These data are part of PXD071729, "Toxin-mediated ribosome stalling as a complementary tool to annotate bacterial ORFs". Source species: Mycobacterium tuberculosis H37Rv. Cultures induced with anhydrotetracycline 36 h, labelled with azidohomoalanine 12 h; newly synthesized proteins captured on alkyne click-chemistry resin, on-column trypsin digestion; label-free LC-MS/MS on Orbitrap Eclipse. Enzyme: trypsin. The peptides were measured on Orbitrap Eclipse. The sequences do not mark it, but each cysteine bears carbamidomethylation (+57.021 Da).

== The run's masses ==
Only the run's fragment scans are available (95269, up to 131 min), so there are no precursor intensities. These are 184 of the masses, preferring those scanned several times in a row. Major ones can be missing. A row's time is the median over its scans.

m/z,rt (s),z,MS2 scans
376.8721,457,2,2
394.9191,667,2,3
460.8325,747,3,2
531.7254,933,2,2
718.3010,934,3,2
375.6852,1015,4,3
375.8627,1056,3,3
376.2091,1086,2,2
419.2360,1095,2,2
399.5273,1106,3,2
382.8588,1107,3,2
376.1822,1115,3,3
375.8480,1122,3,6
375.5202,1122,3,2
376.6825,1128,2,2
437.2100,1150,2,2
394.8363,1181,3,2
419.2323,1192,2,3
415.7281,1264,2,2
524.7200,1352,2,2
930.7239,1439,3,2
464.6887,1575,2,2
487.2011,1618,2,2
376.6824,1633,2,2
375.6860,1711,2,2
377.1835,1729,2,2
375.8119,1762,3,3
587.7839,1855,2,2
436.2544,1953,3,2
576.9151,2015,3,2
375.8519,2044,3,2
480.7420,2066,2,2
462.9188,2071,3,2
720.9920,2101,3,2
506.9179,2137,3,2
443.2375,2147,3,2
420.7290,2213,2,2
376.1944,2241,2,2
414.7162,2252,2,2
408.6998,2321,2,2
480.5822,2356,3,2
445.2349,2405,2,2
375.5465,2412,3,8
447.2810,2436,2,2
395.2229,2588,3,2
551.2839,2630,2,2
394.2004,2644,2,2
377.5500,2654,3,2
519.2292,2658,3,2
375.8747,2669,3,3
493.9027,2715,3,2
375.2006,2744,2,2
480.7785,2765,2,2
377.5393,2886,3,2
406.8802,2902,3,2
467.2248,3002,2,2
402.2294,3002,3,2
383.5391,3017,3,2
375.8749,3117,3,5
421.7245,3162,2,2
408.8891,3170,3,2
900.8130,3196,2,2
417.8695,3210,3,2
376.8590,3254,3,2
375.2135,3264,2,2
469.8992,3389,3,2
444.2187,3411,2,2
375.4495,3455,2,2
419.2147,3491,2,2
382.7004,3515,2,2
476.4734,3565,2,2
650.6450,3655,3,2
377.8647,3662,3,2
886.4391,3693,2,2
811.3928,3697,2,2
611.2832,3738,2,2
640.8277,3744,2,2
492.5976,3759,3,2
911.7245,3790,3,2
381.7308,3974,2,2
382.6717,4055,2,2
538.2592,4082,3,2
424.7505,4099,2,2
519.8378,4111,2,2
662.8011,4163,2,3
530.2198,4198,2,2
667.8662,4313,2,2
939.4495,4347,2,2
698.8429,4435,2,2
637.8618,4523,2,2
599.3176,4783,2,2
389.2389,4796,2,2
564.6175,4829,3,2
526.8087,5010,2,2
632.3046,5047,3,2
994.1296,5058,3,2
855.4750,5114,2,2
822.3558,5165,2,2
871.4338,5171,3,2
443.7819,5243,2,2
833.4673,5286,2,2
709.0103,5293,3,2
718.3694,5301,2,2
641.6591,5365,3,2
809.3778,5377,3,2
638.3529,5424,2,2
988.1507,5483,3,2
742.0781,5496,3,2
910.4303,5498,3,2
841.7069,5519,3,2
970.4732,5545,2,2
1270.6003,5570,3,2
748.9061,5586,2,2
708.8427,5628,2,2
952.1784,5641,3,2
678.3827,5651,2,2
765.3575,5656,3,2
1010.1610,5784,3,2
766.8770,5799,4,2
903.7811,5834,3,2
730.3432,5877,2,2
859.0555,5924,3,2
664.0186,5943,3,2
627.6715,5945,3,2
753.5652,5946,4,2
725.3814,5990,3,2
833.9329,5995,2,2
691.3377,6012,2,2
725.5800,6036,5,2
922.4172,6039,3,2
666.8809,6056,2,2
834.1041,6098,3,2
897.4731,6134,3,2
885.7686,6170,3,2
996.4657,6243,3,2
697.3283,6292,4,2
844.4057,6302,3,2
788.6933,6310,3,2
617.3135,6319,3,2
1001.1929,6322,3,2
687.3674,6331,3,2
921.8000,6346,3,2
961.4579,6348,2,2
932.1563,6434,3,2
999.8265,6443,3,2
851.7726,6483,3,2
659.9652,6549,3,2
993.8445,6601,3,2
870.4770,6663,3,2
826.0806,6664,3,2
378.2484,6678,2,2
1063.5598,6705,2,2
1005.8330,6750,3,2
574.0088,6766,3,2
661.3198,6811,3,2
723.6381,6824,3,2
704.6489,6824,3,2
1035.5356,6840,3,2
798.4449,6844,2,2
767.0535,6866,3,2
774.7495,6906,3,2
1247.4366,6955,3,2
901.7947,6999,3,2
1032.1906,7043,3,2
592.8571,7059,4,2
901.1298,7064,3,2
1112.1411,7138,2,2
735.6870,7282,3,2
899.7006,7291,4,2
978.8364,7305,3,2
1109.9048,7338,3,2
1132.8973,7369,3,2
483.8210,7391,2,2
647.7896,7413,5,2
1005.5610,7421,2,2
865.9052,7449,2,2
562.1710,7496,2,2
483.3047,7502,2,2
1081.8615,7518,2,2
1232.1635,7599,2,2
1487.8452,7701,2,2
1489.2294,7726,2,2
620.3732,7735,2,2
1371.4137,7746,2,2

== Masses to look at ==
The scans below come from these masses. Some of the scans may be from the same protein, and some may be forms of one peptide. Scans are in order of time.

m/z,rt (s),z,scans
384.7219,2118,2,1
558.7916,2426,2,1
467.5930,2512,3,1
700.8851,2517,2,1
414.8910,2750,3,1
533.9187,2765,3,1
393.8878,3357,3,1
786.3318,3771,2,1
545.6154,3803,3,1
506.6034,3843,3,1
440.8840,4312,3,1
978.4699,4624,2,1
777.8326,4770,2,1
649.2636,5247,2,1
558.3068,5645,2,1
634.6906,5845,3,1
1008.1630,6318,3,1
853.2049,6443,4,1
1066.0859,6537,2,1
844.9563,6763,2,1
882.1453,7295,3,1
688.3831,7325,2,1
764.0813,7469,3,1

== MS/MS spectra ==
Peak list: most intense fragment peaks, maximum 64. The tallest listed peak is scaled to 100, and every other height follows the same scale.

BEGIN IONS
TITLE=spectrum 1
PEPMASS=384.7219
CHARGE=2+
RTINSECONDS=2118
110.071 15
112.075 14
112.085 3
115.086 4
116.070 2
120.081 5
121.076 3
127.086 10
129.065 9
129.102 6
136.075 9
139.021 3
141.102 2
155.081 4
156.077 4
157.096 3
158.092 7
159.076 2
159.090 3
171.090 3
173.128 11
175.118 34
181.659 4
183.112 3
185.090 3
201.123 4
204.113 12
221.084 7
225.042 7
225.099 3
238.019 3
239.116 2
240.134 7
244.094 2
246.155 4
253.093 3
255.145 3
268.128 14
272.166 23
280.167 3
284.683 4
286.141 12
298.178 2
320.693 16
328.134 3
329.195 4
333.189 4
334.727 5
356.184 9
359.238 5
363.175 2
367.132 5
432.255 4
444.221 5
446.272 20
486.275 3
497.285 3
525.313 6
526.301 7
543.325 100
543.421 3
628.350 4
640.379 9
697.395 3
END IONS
Plausible peptides: {"AGPPSIAR": "99%"}
Source protein: Bifunctional lipase/adenylate cyclase LipJ (lipJ, O07732)
Assignments: 112.085 immonium R-NH3, 127.086 int GP-CO, 129.065 b2, 155.081 int GP, 158.092 y1-NH3, 173.128 int SI-CO, 175.118 y1, 183.112 int SI-H2O, 201.123 int SI, 246.155 y2, 272.166 y5 2+, 280.167 int PSI-H2O, 298.178 int PSI, 320.693 y6 2+, 359.238 y3, 446.272 y4, 525.313 y5-H2O, 526.301 y5-NH3, 543.325 y5, 640.379 y6, 697.395 y7

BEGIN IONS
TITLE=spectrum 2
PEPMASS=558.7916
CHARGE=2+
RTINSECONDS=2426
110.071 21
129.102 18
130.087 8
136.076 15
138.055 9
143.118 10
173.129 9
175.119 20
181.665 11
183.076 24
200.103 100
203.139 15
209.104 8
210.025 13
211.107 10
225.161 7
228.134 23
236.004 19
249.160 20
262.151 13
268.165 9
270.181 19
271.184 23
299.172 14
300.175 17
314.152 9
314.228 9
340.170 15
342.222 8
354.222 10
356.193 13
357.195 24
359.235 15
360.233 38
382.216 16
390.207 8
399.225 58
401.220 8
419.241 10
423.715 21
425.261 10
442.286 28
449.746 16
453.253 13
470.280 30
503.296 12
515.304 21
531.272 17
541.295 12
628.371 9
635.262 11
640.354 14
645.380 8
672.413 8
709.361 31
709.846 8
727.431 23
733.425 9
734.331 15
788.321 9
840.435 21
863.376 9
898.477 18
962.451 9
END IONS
Plausible peptides: {"YLAEHIAGSR": "99%"}
Source protein: Bifunctional lipase/adenylate cyclase LipJ (lipJ, O07732)
Assignments: 110.071 immonium H, 136.076 immonium Y, 175.119 y1, 249.160 a2, 262.151 y2, 390.207 y4, 503.296 y5, 640.354 y6, 709.361 b6-H2O, 840.435 y8

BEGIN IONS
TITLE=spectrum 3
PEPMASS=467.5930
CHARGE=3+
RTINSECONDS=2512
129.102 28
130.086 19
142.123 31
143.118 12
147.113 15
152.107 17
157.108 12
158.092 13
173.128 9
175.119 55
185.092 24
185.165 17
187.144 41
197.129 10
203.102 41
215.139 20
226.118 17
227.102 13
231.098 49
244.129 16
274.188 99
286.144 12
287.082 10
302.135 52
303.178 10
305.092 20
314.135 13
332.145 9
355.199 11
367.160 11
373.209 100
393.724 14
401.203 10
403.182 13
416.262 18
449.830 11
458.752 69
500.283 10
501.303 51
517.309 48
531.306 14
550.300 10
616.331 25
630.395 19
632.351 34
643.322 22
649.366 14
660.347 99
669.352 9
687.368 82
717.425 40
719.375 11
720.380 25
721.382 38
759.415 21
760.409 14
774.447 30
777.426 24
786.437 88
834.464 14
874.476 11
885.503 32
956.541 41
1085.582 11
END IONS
Plausible peptides: {"LTTEAVVADKPEK": "99%"}
Source protein: Chaperonin GroEL 2 (groEL2, P9WPE7)
Assignments: 129.102 y1-H2O, 130.086 y1-NH3, 147.113 y1, 187.144 a2, 197.129 b2-H2O, 215.139 b2, 302.135 int TEA, 314.135 int TTE-H2O, 332.145 int TTE, 355.199 y3-H2O, 373.209 y3, 393.724 y7 2+, 401.203 int TEAV, 403.182 int TTEA, 501.303 y4, 616.331 y5, 669.352 y6-H2O, 687.368 y6, 786.437 y7, 885.503 y8, 956.541 y9, 1085.582 y10

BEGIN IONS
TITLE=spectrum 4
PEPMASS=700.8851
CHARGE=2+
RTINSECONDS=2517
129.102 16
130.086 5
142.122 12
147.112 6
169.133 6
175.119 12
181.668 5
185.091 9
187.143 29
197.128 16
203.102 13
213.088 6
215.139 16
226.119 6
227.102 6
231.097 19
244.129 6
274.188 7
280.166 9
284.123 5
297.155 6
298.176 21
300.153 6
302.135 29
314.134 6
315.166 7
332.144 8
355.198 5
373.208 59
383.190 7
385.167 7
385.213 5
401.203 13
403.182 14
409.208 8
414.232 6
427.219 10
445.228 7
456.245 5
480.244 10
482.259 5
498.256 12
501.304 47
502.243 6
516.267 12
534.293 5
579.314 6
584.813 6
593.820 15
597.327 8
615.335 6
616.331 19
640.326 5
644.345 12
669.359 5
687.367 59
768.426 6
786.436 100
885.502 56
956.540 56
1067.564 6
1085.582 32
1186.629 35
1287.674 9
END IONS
Same neutral mass as scan 3, in a different charge state and at about the same time. Recurring here: scan 3's y3, y4, y5, y6, y7, y8, y9 and y10.
Plausible peptides: {"LTTEAVVADKPEK": "99%"}
Source protein: Chaperonin GroEL 2 (groEL2, P9WPE7)
Assignments: 129.102 y1-H2O, 130.086 y1-NH3, 147.112 y1, 185.091 int TT-H2O, 187.143 a2, 197.128 b2-H2O, 203.102 int TT, 213.088 int TE-H2O, 215.139 b2, 227.102 int PE, 231.097 int TE, 244.129 int DK, 284.123 int TEA-H2O, 298.176 b3-H2O, 300.153 int EAV, 302.135 int TEA, 314.134 int TTE-H2O, 315.166 int ADK, 332.144 int TTE, 355.198 y3-H2O, 373.208 y3, 401.203 int TEAV, 403.182 int TTEA, 414.232 int VADK, 427.219 b4-H2O, 445.228 b4, 498.256 b5-H2O, 501.304 y4, 516.267 b5, 534.293 y10-H2O 2+, 584.813 y11-H2O 2+, 593.820 y11 2+, 597.327 b6-H2O, 615.335 b6, 616.331 y5, 644.345 y12 2+, 669.359 y6-H2O, 687.367 y6, 768.426 y7-H2O, 786.436 y7, 885.502 y8, 956.540 y9, 1067.564 y10-H2O, 1085.582 y10, 1186.629 y11, 1287.674 y12

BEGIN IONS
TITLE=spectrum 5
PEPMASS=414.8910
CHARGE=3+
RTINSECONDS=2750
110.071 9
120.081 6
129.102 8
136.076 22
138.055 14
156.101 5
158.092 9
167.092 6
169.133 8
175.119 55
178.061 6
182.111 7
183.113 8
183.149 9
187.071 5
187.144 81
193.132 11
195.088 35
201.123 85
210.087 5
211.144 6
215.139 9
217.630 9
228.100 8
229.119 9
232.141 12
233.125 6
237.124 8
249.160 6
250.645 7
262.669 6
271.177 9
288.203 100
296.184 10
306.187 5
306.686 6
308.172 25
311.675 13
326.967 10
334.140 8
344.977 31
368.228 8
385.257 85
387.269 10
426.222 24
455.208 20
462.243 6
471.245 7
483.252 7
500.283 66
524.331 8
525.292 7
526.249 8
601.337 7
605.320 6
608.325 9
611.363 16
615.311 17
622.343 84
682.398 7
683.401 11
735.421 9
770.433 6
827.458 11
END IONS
Plausible peptides: {"VGSTYIPVGHGR": "99%"}
Source protein: Bifunctional lipase/adenylate cyclase LipJ (lipJ, O07732)
Assignments: 110.071 immonium H, 129.102 a2, 136.076 immonium Y, 158.092 y1-NH3, 175.119 y1, 232.141 y2, 311.675 y6 2+, 426.222 y4, 525.292 y5, 605.320 y6-NH3, 622.343 y6, 735.421 y7
Likely interfering peptide: DLANGSASHVLR/3 at m/z 413.89, with 229.119 b2, 288.203 y2, 387.269 y3, 524.331 y4, 611.363 y5, 682.398 y6

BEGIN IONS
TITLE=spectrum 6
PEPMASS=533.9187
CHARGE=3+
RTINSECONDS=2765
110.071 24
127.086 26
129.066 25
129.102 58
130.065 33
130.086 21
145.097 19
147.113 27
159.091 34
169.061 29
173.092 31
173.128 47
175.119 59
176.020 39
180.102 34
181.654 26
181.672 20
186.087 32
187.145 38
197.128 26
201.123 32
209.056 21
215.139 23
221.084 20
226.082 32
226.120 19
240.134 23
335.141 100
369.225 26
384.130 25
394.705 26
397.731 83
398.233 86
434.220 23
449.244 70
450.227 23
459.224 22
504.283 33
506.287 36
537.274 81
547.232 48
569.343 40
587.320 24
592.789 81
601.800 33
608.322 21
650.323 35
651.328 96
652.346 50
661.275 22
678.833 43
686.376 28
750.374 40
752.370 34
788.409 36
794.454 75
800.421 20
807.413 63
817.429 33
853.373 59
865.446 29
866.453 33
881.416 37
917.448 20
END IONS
Plausible peptides: {"ENGPEGVEHFTQQK": "99%"}
Source protein: Probable aldehyde dehydrogenase (Rv0223c, I6X8S7)
Assignments: 110.071 immonium H, 129.102 y1-H2O, 130.086 y1-NH3, 147.113 y1, 226.082 b2-H2O, 394.705 y6 2+, 450.227 y7-H2O 2+, 459.224 y7 2+, 504.283 y4, 537.274 y9 2+, 592.789 y10-H2O 2+, 601.800 y10 2+, 650.323 y11 2+, 678.833 y12 2+, 788.409 y6, 917.448 y7

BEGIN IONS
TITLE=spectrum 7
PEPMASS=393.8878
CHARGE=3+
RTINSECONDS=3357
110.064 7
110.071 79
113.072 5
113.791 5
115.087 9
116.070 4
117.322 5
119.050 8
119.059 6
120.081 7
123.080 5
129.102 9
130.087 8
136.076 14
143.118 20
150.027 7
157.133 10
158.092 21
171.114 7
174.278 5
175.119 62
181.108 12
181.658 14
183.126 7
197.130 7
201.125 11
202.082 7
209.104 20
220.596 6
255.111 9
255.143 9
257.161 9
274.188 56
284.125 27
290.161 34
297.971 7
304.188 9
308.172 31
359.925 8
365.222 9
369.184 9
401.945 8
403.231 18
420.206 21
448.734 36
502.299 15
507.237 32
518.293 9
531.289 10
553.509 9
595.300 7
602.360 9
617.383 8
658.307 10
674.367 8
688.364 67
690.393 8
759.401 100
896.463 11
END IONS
Plausible peptides: {"IGIHAGEVEVR": "99%"}
Source protein: Bifunctional lipase/adenylate cyclase LipJ (lipJ, O07732)
Assignments: 110.071 immonium H, 143.118 a2, 158.092 y1-NH3, 171.114 b2, 175.119 y1, 181.108 int HA-CO, 209.104 int HA, 257.161 y2-NH3, 274.188 y2, 308.172 int GIH, 403.231 y3, 448.734 y8 2+, 502.299 y4, 688.364 y6, 759.401 y7, 896.463 y8

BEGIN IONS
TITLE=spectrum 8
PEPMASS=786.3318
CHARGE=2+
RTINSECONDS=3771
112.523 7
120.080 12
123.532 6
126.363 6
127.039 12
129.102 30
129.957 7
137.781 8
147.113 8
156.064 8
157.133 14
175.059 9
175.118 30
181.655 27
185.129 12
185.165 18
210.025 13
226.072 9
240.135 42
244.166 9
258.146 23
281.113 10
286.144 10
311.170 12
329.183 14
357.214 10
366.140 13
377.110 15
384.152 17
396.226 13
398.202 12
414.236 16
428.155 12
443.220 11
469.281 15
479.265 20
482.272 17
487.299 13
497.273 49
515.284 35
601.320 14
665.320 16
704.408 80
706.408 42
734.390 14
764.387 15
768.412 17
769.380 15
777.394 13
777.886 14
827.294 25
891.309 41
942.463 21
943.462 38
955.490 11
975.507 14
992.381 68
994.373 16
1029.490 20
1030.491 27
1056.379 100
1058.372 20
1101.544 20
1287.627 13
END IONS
Plausible peptides: {"EKASVPGGGDM[Oxidation]GGMDF picked at isotope +1": "45%", "EKASVPGGGDMGGM[Oxidation]DF picked at isotope +1": "40%"}
The peaks do not settle the modification site.
Source protein: Chaperonin GroEL 2 (groEL2, P9WPE7)
Assignments (first sequence): 120.080 immonium F, 240.135 b2-H2O, 258.146 b2, 281.113 y2, 311.170 b3-H2O, 329.183 b3, 384.152 int PGGGD, 398.202 b4-H2O, 497.273 b5-H2O, 515.284 b5, 992.381 y11-CH4SO, 1056.379 y11

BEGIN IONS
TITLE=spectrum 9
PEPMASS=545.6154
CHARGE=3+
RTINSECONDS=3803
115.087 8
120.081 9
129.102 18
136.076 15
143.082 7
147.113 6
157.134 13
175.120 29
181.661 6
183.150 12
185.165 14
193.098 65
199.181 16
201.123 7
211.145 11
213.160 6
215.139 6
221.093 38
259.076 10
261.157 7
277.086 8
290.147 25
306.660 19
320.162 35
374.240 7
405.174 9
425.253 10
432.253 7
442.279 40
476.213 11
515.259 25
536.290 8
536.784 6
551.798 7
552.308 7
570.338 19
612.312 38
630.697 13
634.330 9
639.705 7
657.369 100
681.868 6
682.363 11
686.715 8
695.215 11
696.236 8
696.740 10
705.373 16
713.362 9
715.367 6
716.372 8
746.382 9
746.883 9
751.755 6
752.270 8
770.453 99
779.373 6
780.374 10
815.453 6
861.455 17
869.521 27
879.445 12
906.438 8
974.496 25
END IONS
Plausible peptides: {"AAEM[Oxidation]LKPCTLELGGK picked at isotope +1": "75%"}
Source protein: Probable aldehyde dehydrogenase (Rv0223c, I6X8S7), if the peptide is right
Assignments: 115.087 a2, 129.102 y1-H2O, 143.082 b2, 147.113 y1, 261.157 y3, 374.240 y4, 551.798 y10 2+, 681.868 y12 2+, 746.382 y13 2+, 746.883 y13 2+ isotope, 974.496 y9

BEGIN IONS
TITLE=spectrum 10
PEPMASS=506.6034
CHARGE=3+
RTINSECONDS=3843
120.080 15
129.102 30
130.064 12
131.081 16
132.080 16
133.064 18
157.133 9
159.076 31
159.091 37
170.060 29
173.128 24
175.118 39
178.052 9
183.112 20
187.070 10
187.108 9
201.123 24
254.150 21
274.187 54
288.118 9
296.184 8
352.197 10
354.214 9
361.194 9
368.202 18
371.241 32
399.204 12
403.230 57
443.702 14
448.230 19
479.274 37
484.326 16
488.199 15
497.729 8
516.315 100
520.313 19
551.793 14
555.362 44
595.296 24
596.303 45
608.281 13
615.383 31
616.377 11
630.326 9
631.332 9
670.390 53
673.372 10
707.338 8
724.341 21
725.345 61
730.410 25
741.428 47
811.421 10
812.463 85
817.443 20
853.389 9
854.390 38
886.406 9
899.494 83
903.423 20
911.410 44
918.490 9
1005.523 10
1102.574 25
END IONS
Plausible peptides: {"WTKPSTSDVIEVR": "99%"}
Source protein: Probable aldehyde dehydrogenase (Rv0223c, I6X8S7)
Assignments: 159.091 immonium W, 175.118 y1, 274.187 y2, 399.204 b3-NH3, 403.230 y3, 443.702 b8-NH3 2+, 488.199 int PSTSD, 516.315 y4, 551.793 y10 2+, 615.383 y5, 730.410 y6, 817.443 y7, 903.423 b8, 918.490 y8, 1005.523 y9, 1102.574 y10
Likely interfering peptide: ISAADALPVR/2 at m/z 506.79, with 201.123 b2, 371.241 y3, 484.326 y4, 555.362 y5, 670.390 y6, 741.428 y7, 812.463 y8, 899.494 y9

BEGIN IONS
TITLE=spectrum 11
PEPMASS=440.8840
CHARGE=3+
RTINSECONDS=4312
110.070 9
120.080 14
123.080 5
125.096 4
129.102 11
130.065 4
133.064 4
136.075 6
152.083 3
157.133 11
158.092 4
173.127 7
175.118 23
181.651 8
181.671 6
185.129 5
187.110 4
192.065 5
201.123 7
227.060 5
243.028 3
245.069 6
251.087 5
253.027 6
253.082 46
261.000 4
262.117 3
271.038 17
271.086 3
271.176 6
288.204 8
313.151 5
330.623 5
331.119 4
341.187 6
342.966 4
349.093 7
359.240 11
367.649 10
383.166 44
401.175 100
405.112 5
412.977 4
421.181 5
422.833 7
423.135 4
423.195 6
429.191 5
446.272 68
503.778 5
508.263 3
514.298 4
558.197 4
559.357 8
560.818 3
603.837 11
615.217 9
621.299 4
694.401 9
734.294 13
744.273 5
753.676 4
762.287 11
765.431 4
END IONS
Plausible peptides: {"SSMHDGFISALR": "99%"}
Source protein: Conserved protein (Rv1978, O53979)
Assignments: 110.070 immonium H, 120.080 immonium F, 158.092 y1-NH3, 175.118 y1, 271.176 y2-NH3, 288.204 y2, 359.240 y3, 446.272 y4, 508.263 y9 2+, 558.197 b5, 559.357 y5, 615.217 b6, 734.294 a7, 744.273 b7-H2O, 762.287 b7

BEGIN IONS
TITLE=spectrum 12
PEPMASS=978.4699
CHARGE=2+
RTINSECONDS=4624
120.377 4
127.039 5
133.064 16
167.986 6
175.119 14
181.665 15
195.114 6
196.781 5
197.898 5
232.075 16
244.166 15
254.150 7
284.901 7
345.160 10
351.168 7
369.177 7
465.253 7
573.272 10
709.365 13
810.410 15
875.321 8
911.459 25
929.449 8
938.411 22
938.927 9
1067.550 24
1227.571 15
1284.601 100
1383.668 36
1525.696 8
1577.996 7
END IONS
Plausible peptides: no peptide assigned

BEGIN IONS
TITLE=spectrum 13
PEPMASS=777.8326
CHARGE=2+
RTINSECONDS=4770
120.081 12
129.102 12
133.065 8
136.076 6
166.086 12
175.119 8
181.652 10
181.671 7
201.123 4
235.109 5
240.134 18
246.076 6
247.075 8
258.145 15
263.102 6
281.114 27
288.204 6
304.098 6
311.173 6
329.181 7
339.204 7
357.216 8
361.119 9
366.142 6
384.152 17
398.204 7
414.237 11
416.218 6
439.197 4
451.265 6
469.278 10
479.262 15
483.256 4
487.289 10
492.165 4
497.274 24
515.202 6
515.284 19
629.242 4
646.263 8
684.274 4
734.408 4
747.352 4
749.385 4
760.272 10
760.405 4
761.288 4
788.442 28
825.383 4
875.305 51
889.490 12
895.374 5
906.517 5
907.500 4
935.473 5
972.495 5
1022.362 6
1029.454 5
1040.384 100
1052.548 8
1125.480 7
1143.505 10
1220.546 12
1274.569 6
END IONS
Plausible peptides: {"EKASVPGGGDMGGMDF": "99%"}
Source protein: Chaperonin GroEL 2 (groEL2, P9WPE7)
Assignments: 120.081 immonium F, 166.086 y1, 240.134 b2-H2O, 247.075 int DM, 258.145 b2, 263.102 y2-H2O, 281.114 y2, 304.098 int GDM, 311.173 b3-H2O, 329.181 b3, 361.119 int GGDM, 384.152 int PGGGD, 398.204 b4-H2O, 416.218 b4, 487.289 a5, 497.274 b5-H2O, 515.284 b5, 1022.362 y11-H2O, 1029.454 b11, 1040.384 y11, 1125.480 b13-H2O, 1143.505 b13, 1274.569 b14

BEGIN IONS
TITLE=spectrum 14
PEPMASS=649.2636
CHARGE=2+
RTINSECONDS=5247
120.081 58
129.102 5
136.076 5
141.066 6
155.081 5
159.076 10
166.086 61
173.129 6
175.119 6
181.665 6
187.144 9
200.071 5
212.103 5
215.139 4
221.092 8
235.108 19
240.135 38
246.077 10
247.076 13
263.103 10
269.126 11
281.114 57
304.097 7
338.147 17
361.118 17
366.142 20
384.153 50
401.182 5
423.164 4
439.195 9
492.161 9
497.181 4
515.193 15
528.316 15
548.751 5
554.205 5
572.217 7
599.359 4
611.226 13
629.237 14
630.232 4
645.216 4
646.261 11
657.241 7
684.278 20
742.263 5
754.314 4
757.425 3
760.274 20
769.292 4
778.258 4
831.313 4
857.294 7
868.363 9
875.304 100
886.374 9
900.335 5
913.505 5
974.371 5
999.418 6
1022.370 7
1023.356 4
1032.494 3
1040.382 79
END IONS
Compared with scan 13, this peptide measures about 257.14 Da lighter. Shared peaks include that scan's y1, y2 and y11. Shifted by that mass: scan 13's b4 to 159.076 (b2 here), b13 to 886.374 (b11 here).
Plausible peptides: {"ASVPGGGDMGGMDF": "90%"}
Source protein: Chaperonin GroEL 2 (groEL2, P9WPE7)
Assignments: 120.081 immonium F, 141.066 b2-H2O, 159.076 b2, 166.086 y1, 212.103 int PGG, 240.135 b3-H2O, 263.103 y2-H2O, 269.126 int PGGG, 281.114 y2, 304.097 int GDM, 361.118 int GGDM, 384.153 int PGGGD, 515.193 int PGGGDM, 657.241 y6, 754.314 b9-H2O, 868.363 b11-H2O, 886.374 b11, 1022.370 y11-H2O, 1040.382 y11

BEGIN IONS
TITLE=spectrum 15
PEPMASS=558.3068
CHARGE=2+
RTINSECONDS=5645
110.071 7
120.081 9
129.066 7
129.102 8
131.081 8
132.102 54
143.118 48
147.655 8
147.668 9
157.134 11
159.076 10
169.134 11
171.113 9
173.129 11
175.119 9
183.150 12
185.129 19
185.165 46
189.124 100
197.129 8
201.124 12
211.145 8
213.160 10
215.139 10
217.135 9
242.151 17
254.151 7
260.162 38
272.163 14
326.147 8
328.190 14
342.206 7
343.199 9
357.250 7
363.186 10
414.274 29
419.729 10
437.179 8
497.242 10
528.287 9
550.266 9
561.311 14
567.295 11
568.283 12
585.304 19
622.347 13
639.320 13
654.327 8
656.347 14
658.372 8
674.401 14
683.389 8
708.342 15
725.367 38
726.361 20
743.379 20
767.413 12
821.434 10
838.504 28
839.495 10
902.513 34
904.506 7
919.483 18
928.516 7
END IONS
Plausible peptides: {"SALQNAASIAGL": "99%"}
Source protein: Chaperonin GroEL 2 (groEL2, P9WPE7)
Assignments: 131.081 a2, 132.102 y1, 159.076 b2, 171.113 y2-H2O, 189.124 y2, 242.151 y3-H2O, 254.151 b3-H2O, 260.162 y3, 272.163 b3, 343.199 int AASI, 497.242 b5-NH3, 567.295 b6-H2O, 568.283 b6-NH3, 585.304 b6, 639.320 b7-NH3, 656.347 b7, 725.367 b8-H2O, 743.379 b8

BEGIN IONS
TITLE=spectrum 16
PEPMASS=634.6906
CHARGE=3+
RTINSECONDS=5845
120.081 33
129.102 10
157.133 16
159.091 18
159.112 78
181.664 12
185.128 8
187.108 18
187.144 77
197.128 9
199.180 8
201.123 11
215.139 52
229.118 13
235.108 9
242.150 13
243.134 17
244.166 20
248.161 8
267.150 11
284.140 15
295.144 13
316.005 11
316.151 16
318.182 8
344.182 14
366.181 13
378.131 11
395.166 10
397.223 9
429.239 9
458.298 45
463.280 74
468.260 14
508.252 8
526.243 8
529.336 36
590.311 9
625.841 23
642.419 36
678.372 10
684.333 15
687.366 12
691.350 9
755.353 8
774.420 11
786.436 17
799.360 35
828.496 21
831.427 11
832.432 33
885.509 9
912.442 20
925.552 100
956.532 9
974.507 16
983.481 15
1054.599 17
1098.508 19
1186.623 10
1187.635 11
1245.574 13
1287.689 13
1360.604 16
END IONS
Against scan 3, this peptide measures about 501.29 Da heavier. Recurring here: that scan's y6, y7, y8 and y9.
Plausible peptides: {"IAGLFLTTEAVVADKPEK": "90%"}
Source protein: Chaperonin GroEL 2 (groEL2, P9WPE7)
Assignments: 120.081 immonium F, 129.102 y1-H2O, 157.133 a2, 185.128 b2, 187.108 y3 2+, 242.150 b3, 344.182 y6 2+, 687.366 y6, 774.420 y14 2+, 786.436 y7, 885.509 y8, 956.532 y9, 1186.623 y11, 1187.635 y11 isotope, 1287.689 y12

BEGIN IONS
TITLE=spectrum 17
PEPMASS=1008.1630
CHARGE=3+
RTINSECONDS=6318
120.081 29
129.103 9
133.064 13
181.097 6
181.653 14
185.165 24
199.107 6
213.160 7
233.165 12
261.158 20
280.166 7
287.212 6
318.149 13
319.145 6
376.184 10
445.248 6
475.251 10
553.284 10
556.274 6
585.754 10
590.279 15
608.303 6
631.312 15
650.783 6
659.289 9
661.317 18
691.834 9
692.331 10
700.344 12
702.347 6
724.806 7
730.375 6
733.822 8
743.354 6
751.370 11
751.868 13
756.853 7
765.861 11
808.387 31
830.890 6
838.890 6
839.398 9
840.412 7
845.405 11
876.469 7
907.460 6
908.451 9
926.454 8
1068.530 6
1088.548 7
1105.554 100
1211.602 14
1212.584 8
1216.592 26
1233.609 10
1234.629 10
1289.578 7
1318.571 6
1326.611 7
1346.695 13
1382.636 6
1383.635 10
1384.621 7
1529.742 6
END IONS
Plausible peptides: {"LVCGGGRPEGLDNGFFIQPTVFADVDNK": "99%"}
Source protein: Probable aldehyde dehydrogenase (Rv0223c, I6X8S7)
Assignments: 120.081 immonium F, 129.103 y1-H2O, 181.097 int PT-H2O, 185.165 a2, 199.107 int PT, 213.160 b2, 261.158 y2, 376.184 y3, 445.248 int PTVF, 475.251 y4, 553.284 y10 2+, 590.279 y5, 608.303 y11-H2O 2+, 631.312 int PTVFAD, 661.317 y6, 691.834 b14 2+, 692.331 b14 2+ isotope, 700.344 b7, 756.853 b15-NH3 2+, 808.387 y7, 838.890 b16 2+, 839.398 b16 2+ isotope, 840.412 y15-H2O 2+, 907.460 y8, 908.451 b9-H2O, 926.454 b9, 1105.554 y10, 1211.602 b12, 1216.592 y11-NH3, 1233.609 y11, 1346.695 y12, 1382.636 b14, 1383.635 b14 isotope, 1529.742 b15

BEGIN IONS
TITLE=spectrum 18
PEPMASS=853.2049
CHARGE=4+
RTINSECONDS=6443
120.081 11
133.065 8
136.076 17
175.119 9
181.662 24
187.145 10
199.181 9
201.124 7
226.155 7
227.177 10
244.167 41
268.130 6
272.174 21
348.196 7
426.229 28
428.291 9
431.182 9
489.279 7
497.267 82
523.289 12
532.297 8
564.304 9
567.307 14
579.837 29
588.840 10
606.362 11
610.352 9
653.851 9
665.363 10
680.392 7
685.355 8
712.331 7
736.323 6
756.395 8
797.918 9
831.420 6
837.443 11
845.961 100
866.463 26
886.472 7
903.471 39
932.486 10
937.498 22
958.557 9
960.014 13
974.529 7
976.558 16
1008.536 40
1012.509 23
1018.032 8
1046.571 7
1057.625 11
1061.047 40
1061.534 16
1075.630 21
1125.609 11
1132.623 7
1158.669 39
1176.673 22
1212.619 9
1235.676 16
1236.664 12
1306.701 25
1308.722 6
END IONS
Plausible peptides: {"ILELHPTATVTISDLDPTSVANIAAGELGTHPR": "99%"}
Source protein: Conserved protein (Rv1978, O53979)
Assignments: 175.119 y1, 199.181 a2, 201.124 int TV, 227.177 b2, 272.174 y2, 431.182 int SDLD, 564.304 y17 3+, 567.307 y5, 579.837 b11-H2O 2+, 588.840 b11 2+, 606.362 b5, 653.851 y13 2+, 680.392 y6, 837.443 y17-NH3 2+, 845.961 y17 2+, 866.463 y8, 903.471 y18 2+, 937.498 y9, 958.557 b9-H2O, 960.014 y19 2+, 976.558 b9, 1008.536 y10, 1057.625 b10-H2O, 1061.047 y21 2+, 1075.630 b10, 1158.669 b11-H2O, 1176.673 b11, 1235.676 y12, 1306.701 y13

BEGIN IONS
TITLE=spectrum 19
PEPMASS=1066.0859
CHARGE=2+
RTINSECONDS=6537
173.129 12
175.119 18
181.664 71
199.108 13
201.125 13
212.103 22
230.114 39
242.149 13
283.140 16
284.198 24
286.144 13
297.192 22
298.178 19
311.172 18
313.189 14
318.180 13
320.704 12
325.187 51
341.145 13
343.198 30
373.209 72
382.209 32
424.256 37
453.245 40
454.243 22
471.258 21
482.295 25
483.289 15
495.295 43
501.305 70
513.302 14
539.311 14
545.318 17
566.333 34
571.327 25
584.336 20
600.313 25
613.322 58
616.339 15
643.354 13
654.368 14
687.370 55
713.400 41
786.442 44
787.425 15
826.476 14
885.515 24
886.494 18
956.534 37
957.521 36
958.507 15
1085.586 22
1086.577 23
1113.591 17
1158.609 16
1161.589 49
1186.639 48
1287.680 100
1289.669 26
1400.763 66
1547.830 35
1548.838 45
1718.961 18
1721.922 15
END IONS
Relative to scan 16, the neutral mass is about 229.11 Da heavier. Shared peaks include that scan's y6, y7, y8, y9, y11 and y12. Shifted by that mass: scan 16's b3 to 471.258 (b6 here).
Plausible peptides: {"AASIAGLFLTTEAVVADKPEK": "99%"}
Source protein: Chaperonin GroEL 2 (groEL2, P9WPE7)
Assignments: 173.129 int SI-CO, 201.125 int SI, 212.103 b3-H2O, 230.114 b3, 242.149 int IAG, 318.180 int GLF, 325.187 b4-H2O, 343.198 b4, 373.209 y3, 453.245 b6-H2O, 471.258 b6, 483.289 y4-H2O, 501.305 y4, 566.333 b7-H2O, 584.336 b7, 616.339 y5, 687.370 y6, 713.400 b8-H2O, 786.442 y7, 826.476 b9-H2O, 885.515 y8, 956.534 y9, 1085.586 y10, 1186.639 y11, 1287.680 y12, 1400.763 y13, 1547.830 y14, 1548.838 y14 isotope

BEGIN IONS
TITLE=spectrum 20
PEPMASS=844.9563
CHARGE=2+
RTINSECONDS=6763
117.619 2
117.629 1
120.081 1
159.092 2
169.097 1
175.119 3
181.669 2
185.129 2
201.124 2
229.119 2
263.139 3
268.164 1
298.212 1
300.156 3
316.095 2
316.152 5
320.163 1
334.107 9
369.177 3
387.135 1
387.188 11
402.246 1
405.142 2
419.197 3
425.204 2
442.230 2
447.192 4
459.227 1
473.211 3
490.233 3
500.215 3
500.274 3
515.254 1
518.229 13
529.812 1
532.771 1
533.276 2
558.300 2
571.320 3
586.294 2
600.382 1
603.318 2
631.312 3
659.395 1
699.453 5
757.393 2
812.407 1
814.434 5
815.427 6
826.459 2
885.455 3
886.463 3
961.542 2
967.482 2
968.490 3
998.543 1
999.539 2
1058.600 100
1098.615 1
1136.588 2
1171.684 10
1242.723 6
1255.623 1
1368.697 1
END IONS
Plausible peptides: {"MSDLAIPFDVVVAGVR": "99%"}
Source protein: Conserved protein (Rv3091, I6YB49)
Assignments: 120.081 immonium F, 175.119 y1, 185.129 int LA, 201.124 int DL-CO, 229.119 int DL, 298.212 int LAI, 300.156 int DLA, 316.095 b3-H2O, 316.152 int SDL, 334.107 b3, 387.188 int SDLA, 402.246 y4, 419.197 a4, 447.192 b4, 459.227 int PFDV, 490.233 a5, 500.215 b5-H2O, 518.229 b5, 600.382 y6, 603.318 a6, 631.312 b6, 699.453 y7, 961.542 y9, 1058.600 y10, 1171.684 y11, 1242.723 y12

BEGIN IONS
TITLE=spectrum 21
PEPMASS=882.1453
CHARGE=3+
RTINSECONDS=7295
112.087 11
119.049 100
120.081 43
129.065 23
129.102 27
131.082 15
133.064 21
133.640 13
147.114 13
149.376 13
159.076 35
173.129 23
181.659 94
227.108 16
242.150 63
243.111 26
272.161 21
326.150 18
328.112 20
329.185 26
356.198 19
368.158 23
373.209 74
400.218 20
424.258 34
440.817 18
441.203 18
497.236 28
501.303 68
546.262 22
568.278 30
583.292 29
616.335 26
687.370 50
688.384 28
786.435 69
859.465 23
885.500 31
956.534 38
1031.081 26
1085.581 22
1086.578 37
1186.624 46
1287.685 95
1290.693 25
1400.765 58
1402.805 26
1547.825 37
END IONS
Against scan 19, this peptide measures about 513.26 Da heavier. Recurring here: scan 19's y7, y8, y9, y10, y11, y12, y13 and y14.
Plausible peptides: {"SALQNAASIAGLFLTTEAVVADKPEK": "99%"}
Source protein: Chaperonin GroEL 2 (groEL2, P9WPE7)
Assignments: 120.081 immonium F, 129.065 int AG, 129.102 y1-H2O, 131.082 a2, 147.114 y1, 159.076 b2, 242.150 y4-H2O 2+, 243.111 int QN, 272.161 b3, 329.185 int SIAG, 373.209 y3, 400.218 b4, 497.236 b5-NH3, 501.303 y4, 568.278 b6-NH3, 616.335 y5, 687.370 y6, 786.435 y7, 859.465 y16 2+, 885.500 y8, 956.534 y9, 1085.581 y10, 1186.624 y11, 1287.685 y12, 1400.765 y13, 1547.825 y14

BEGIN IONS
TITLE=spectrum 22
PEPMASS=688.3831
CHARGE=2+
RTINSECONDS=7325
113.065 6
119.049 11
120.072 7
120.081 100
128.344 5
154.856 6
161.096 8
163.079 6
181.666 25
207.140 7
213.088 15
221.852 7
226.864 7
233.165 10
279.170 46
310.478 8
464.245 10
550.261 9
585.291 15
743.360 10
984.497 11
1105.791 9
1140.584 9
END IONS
Plausible peptides: {"SALQNAASIAGLFL": "85%"}
Source protein: Chaperonin GroEL 2 (groEL2, P9WPE7)
Assignments: 120.081 immonium F, 279.170 y2, 585.291 b6, 743.360 b8, 984.497 b11

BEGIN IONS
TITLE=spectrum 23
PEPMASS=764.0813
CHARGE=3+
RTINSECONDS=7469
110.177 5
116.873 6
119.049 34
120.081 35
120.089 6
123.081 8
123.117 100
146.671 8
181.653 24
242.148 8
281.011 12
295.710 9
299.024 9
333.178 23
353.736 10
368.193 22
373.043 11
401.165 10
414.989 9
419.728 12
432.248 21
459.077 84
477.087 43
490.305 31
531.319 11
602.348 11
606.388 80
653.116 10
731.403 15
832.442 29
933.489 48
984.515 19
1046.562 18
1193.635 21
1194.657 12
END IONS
Relative to scan 21, this peptide measures about 354.19 Da lighter. Moved by the same mass: that scan's y6 to 333.178 (y3 here), y7 to 432.248 (y4 here), y8 to 531.319 (y5 here), y9 to 602.348 (y6 here), y10 to 731.403 (y7 here).
Plausible peptides: {"SALQNAASIAGLFLTTEAVVADK": "90%"}
Source protein: Chaperonin GroEL 2 (groEL2, P9WPE7)
Assignments: 120.081 immonium F, 242.148 int IAG, 333.178 y3, 432.248 y4, 531.319 y5, 602.348 y6, 731.403 y7, 832.442 y8, 933.489 y9, 984.515 b11, 1046.562 y10, 1193.635 y11

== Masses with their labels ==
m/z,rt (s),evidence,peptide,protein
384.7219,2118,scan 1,AGPPSIAR,lipJ
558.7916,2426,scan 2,YLAEHIAGSR,lipJ
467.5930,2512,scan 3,LTTEAVVADKPEK,groEL2
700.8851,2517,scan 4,LTTEAVVADKPEK,groEL2
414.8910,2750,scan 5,VGSTYIPVGHGR,lipJ
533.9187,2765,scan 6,ENGPEGVEHFTQQK,Probable aldehyde dehydrogenase (I6X8S7)
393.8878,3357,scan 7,IGIHAGEVEVR,lipJ
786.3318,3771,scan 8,EKASVPGGGDM[Oxidation]GGMDF picked at isotope +1 (site uncertain),groEL2
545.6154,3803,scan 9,AAEM[Oxidation]LKPCTLELGGK picked at isotope +1 (uncertain),"Probable aldehyde dehydrogenase (I6X8S7), if the peptide is right"
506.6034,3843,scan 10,WTKPSTSDVIEVR,Probable aldehyde dehydrogenase (I6X8S7)
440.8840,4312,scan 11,SSMHDGFISALR,Conserved protein (O53979)
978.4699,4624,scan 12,unlabelled,-
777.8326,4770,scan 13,EKASVPGGGDMGGMDF,groEL2
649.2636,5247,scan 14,ASVPGGGDMGGMDF,groEL2
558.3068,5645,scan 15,SALQNAASIAGL,groEL2
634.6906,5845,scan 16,IAGLFLTTEAVVADKPEK,groEL2
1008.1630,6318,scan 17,LVCGGGRPEGLDNGFFIQPTVFADVDNK,Probable aldehyde dehydrogenase (I6X8S7)
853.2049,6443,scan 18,ILELHPTATVTISDLDPTSVANIAAGELGTHPR,Conserved protein (O53979)
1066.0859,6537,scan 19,AASIAGLFLTTEAVVADKPEK,groEL2
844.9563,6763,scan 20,MSDLAIPFDVVVAGVR,Conserved protein (I6YB49)
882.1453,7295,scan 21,SALQNAASIAGLFLTTEAVVADKPEK,groEL2
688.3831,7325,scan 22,SALQNAASIAGLFL,groEL2
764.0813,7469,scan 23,SALQNAASIAGLFLTTEAVVADK,groEL2

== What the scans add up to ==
- Scans 1, 2, 5 and 7: 4 peptides of Bifunctional lipase/adenylate cyclase LipJ (lipJ, O07732). These scans cover residues 199-206, 234-255 and 378-388 of its 462 residues.
- Scans 3, 4, 8, 13, 14, 15, 16, 19, 21, 22 and 23: 9 peptides of Chaperonin GroEL 2 (groEL2, P9WPE7). These scans cover residues 499-540 of its 540 residues.
- Scans 6, 10 and 17: 3 peptides of Probable aldehyde dehydrogenase (Rv0223c, I6X8S7). These scans cover residues 17-29, 353-380 and 463-476 of its 487 residues. Scan 9 may belong here too.
- Scans 11 and 18: 2 peptides of Conserved protein (Rv1978, O53979). These scans cover residues 96-128 and 212-223 of its 282 residues.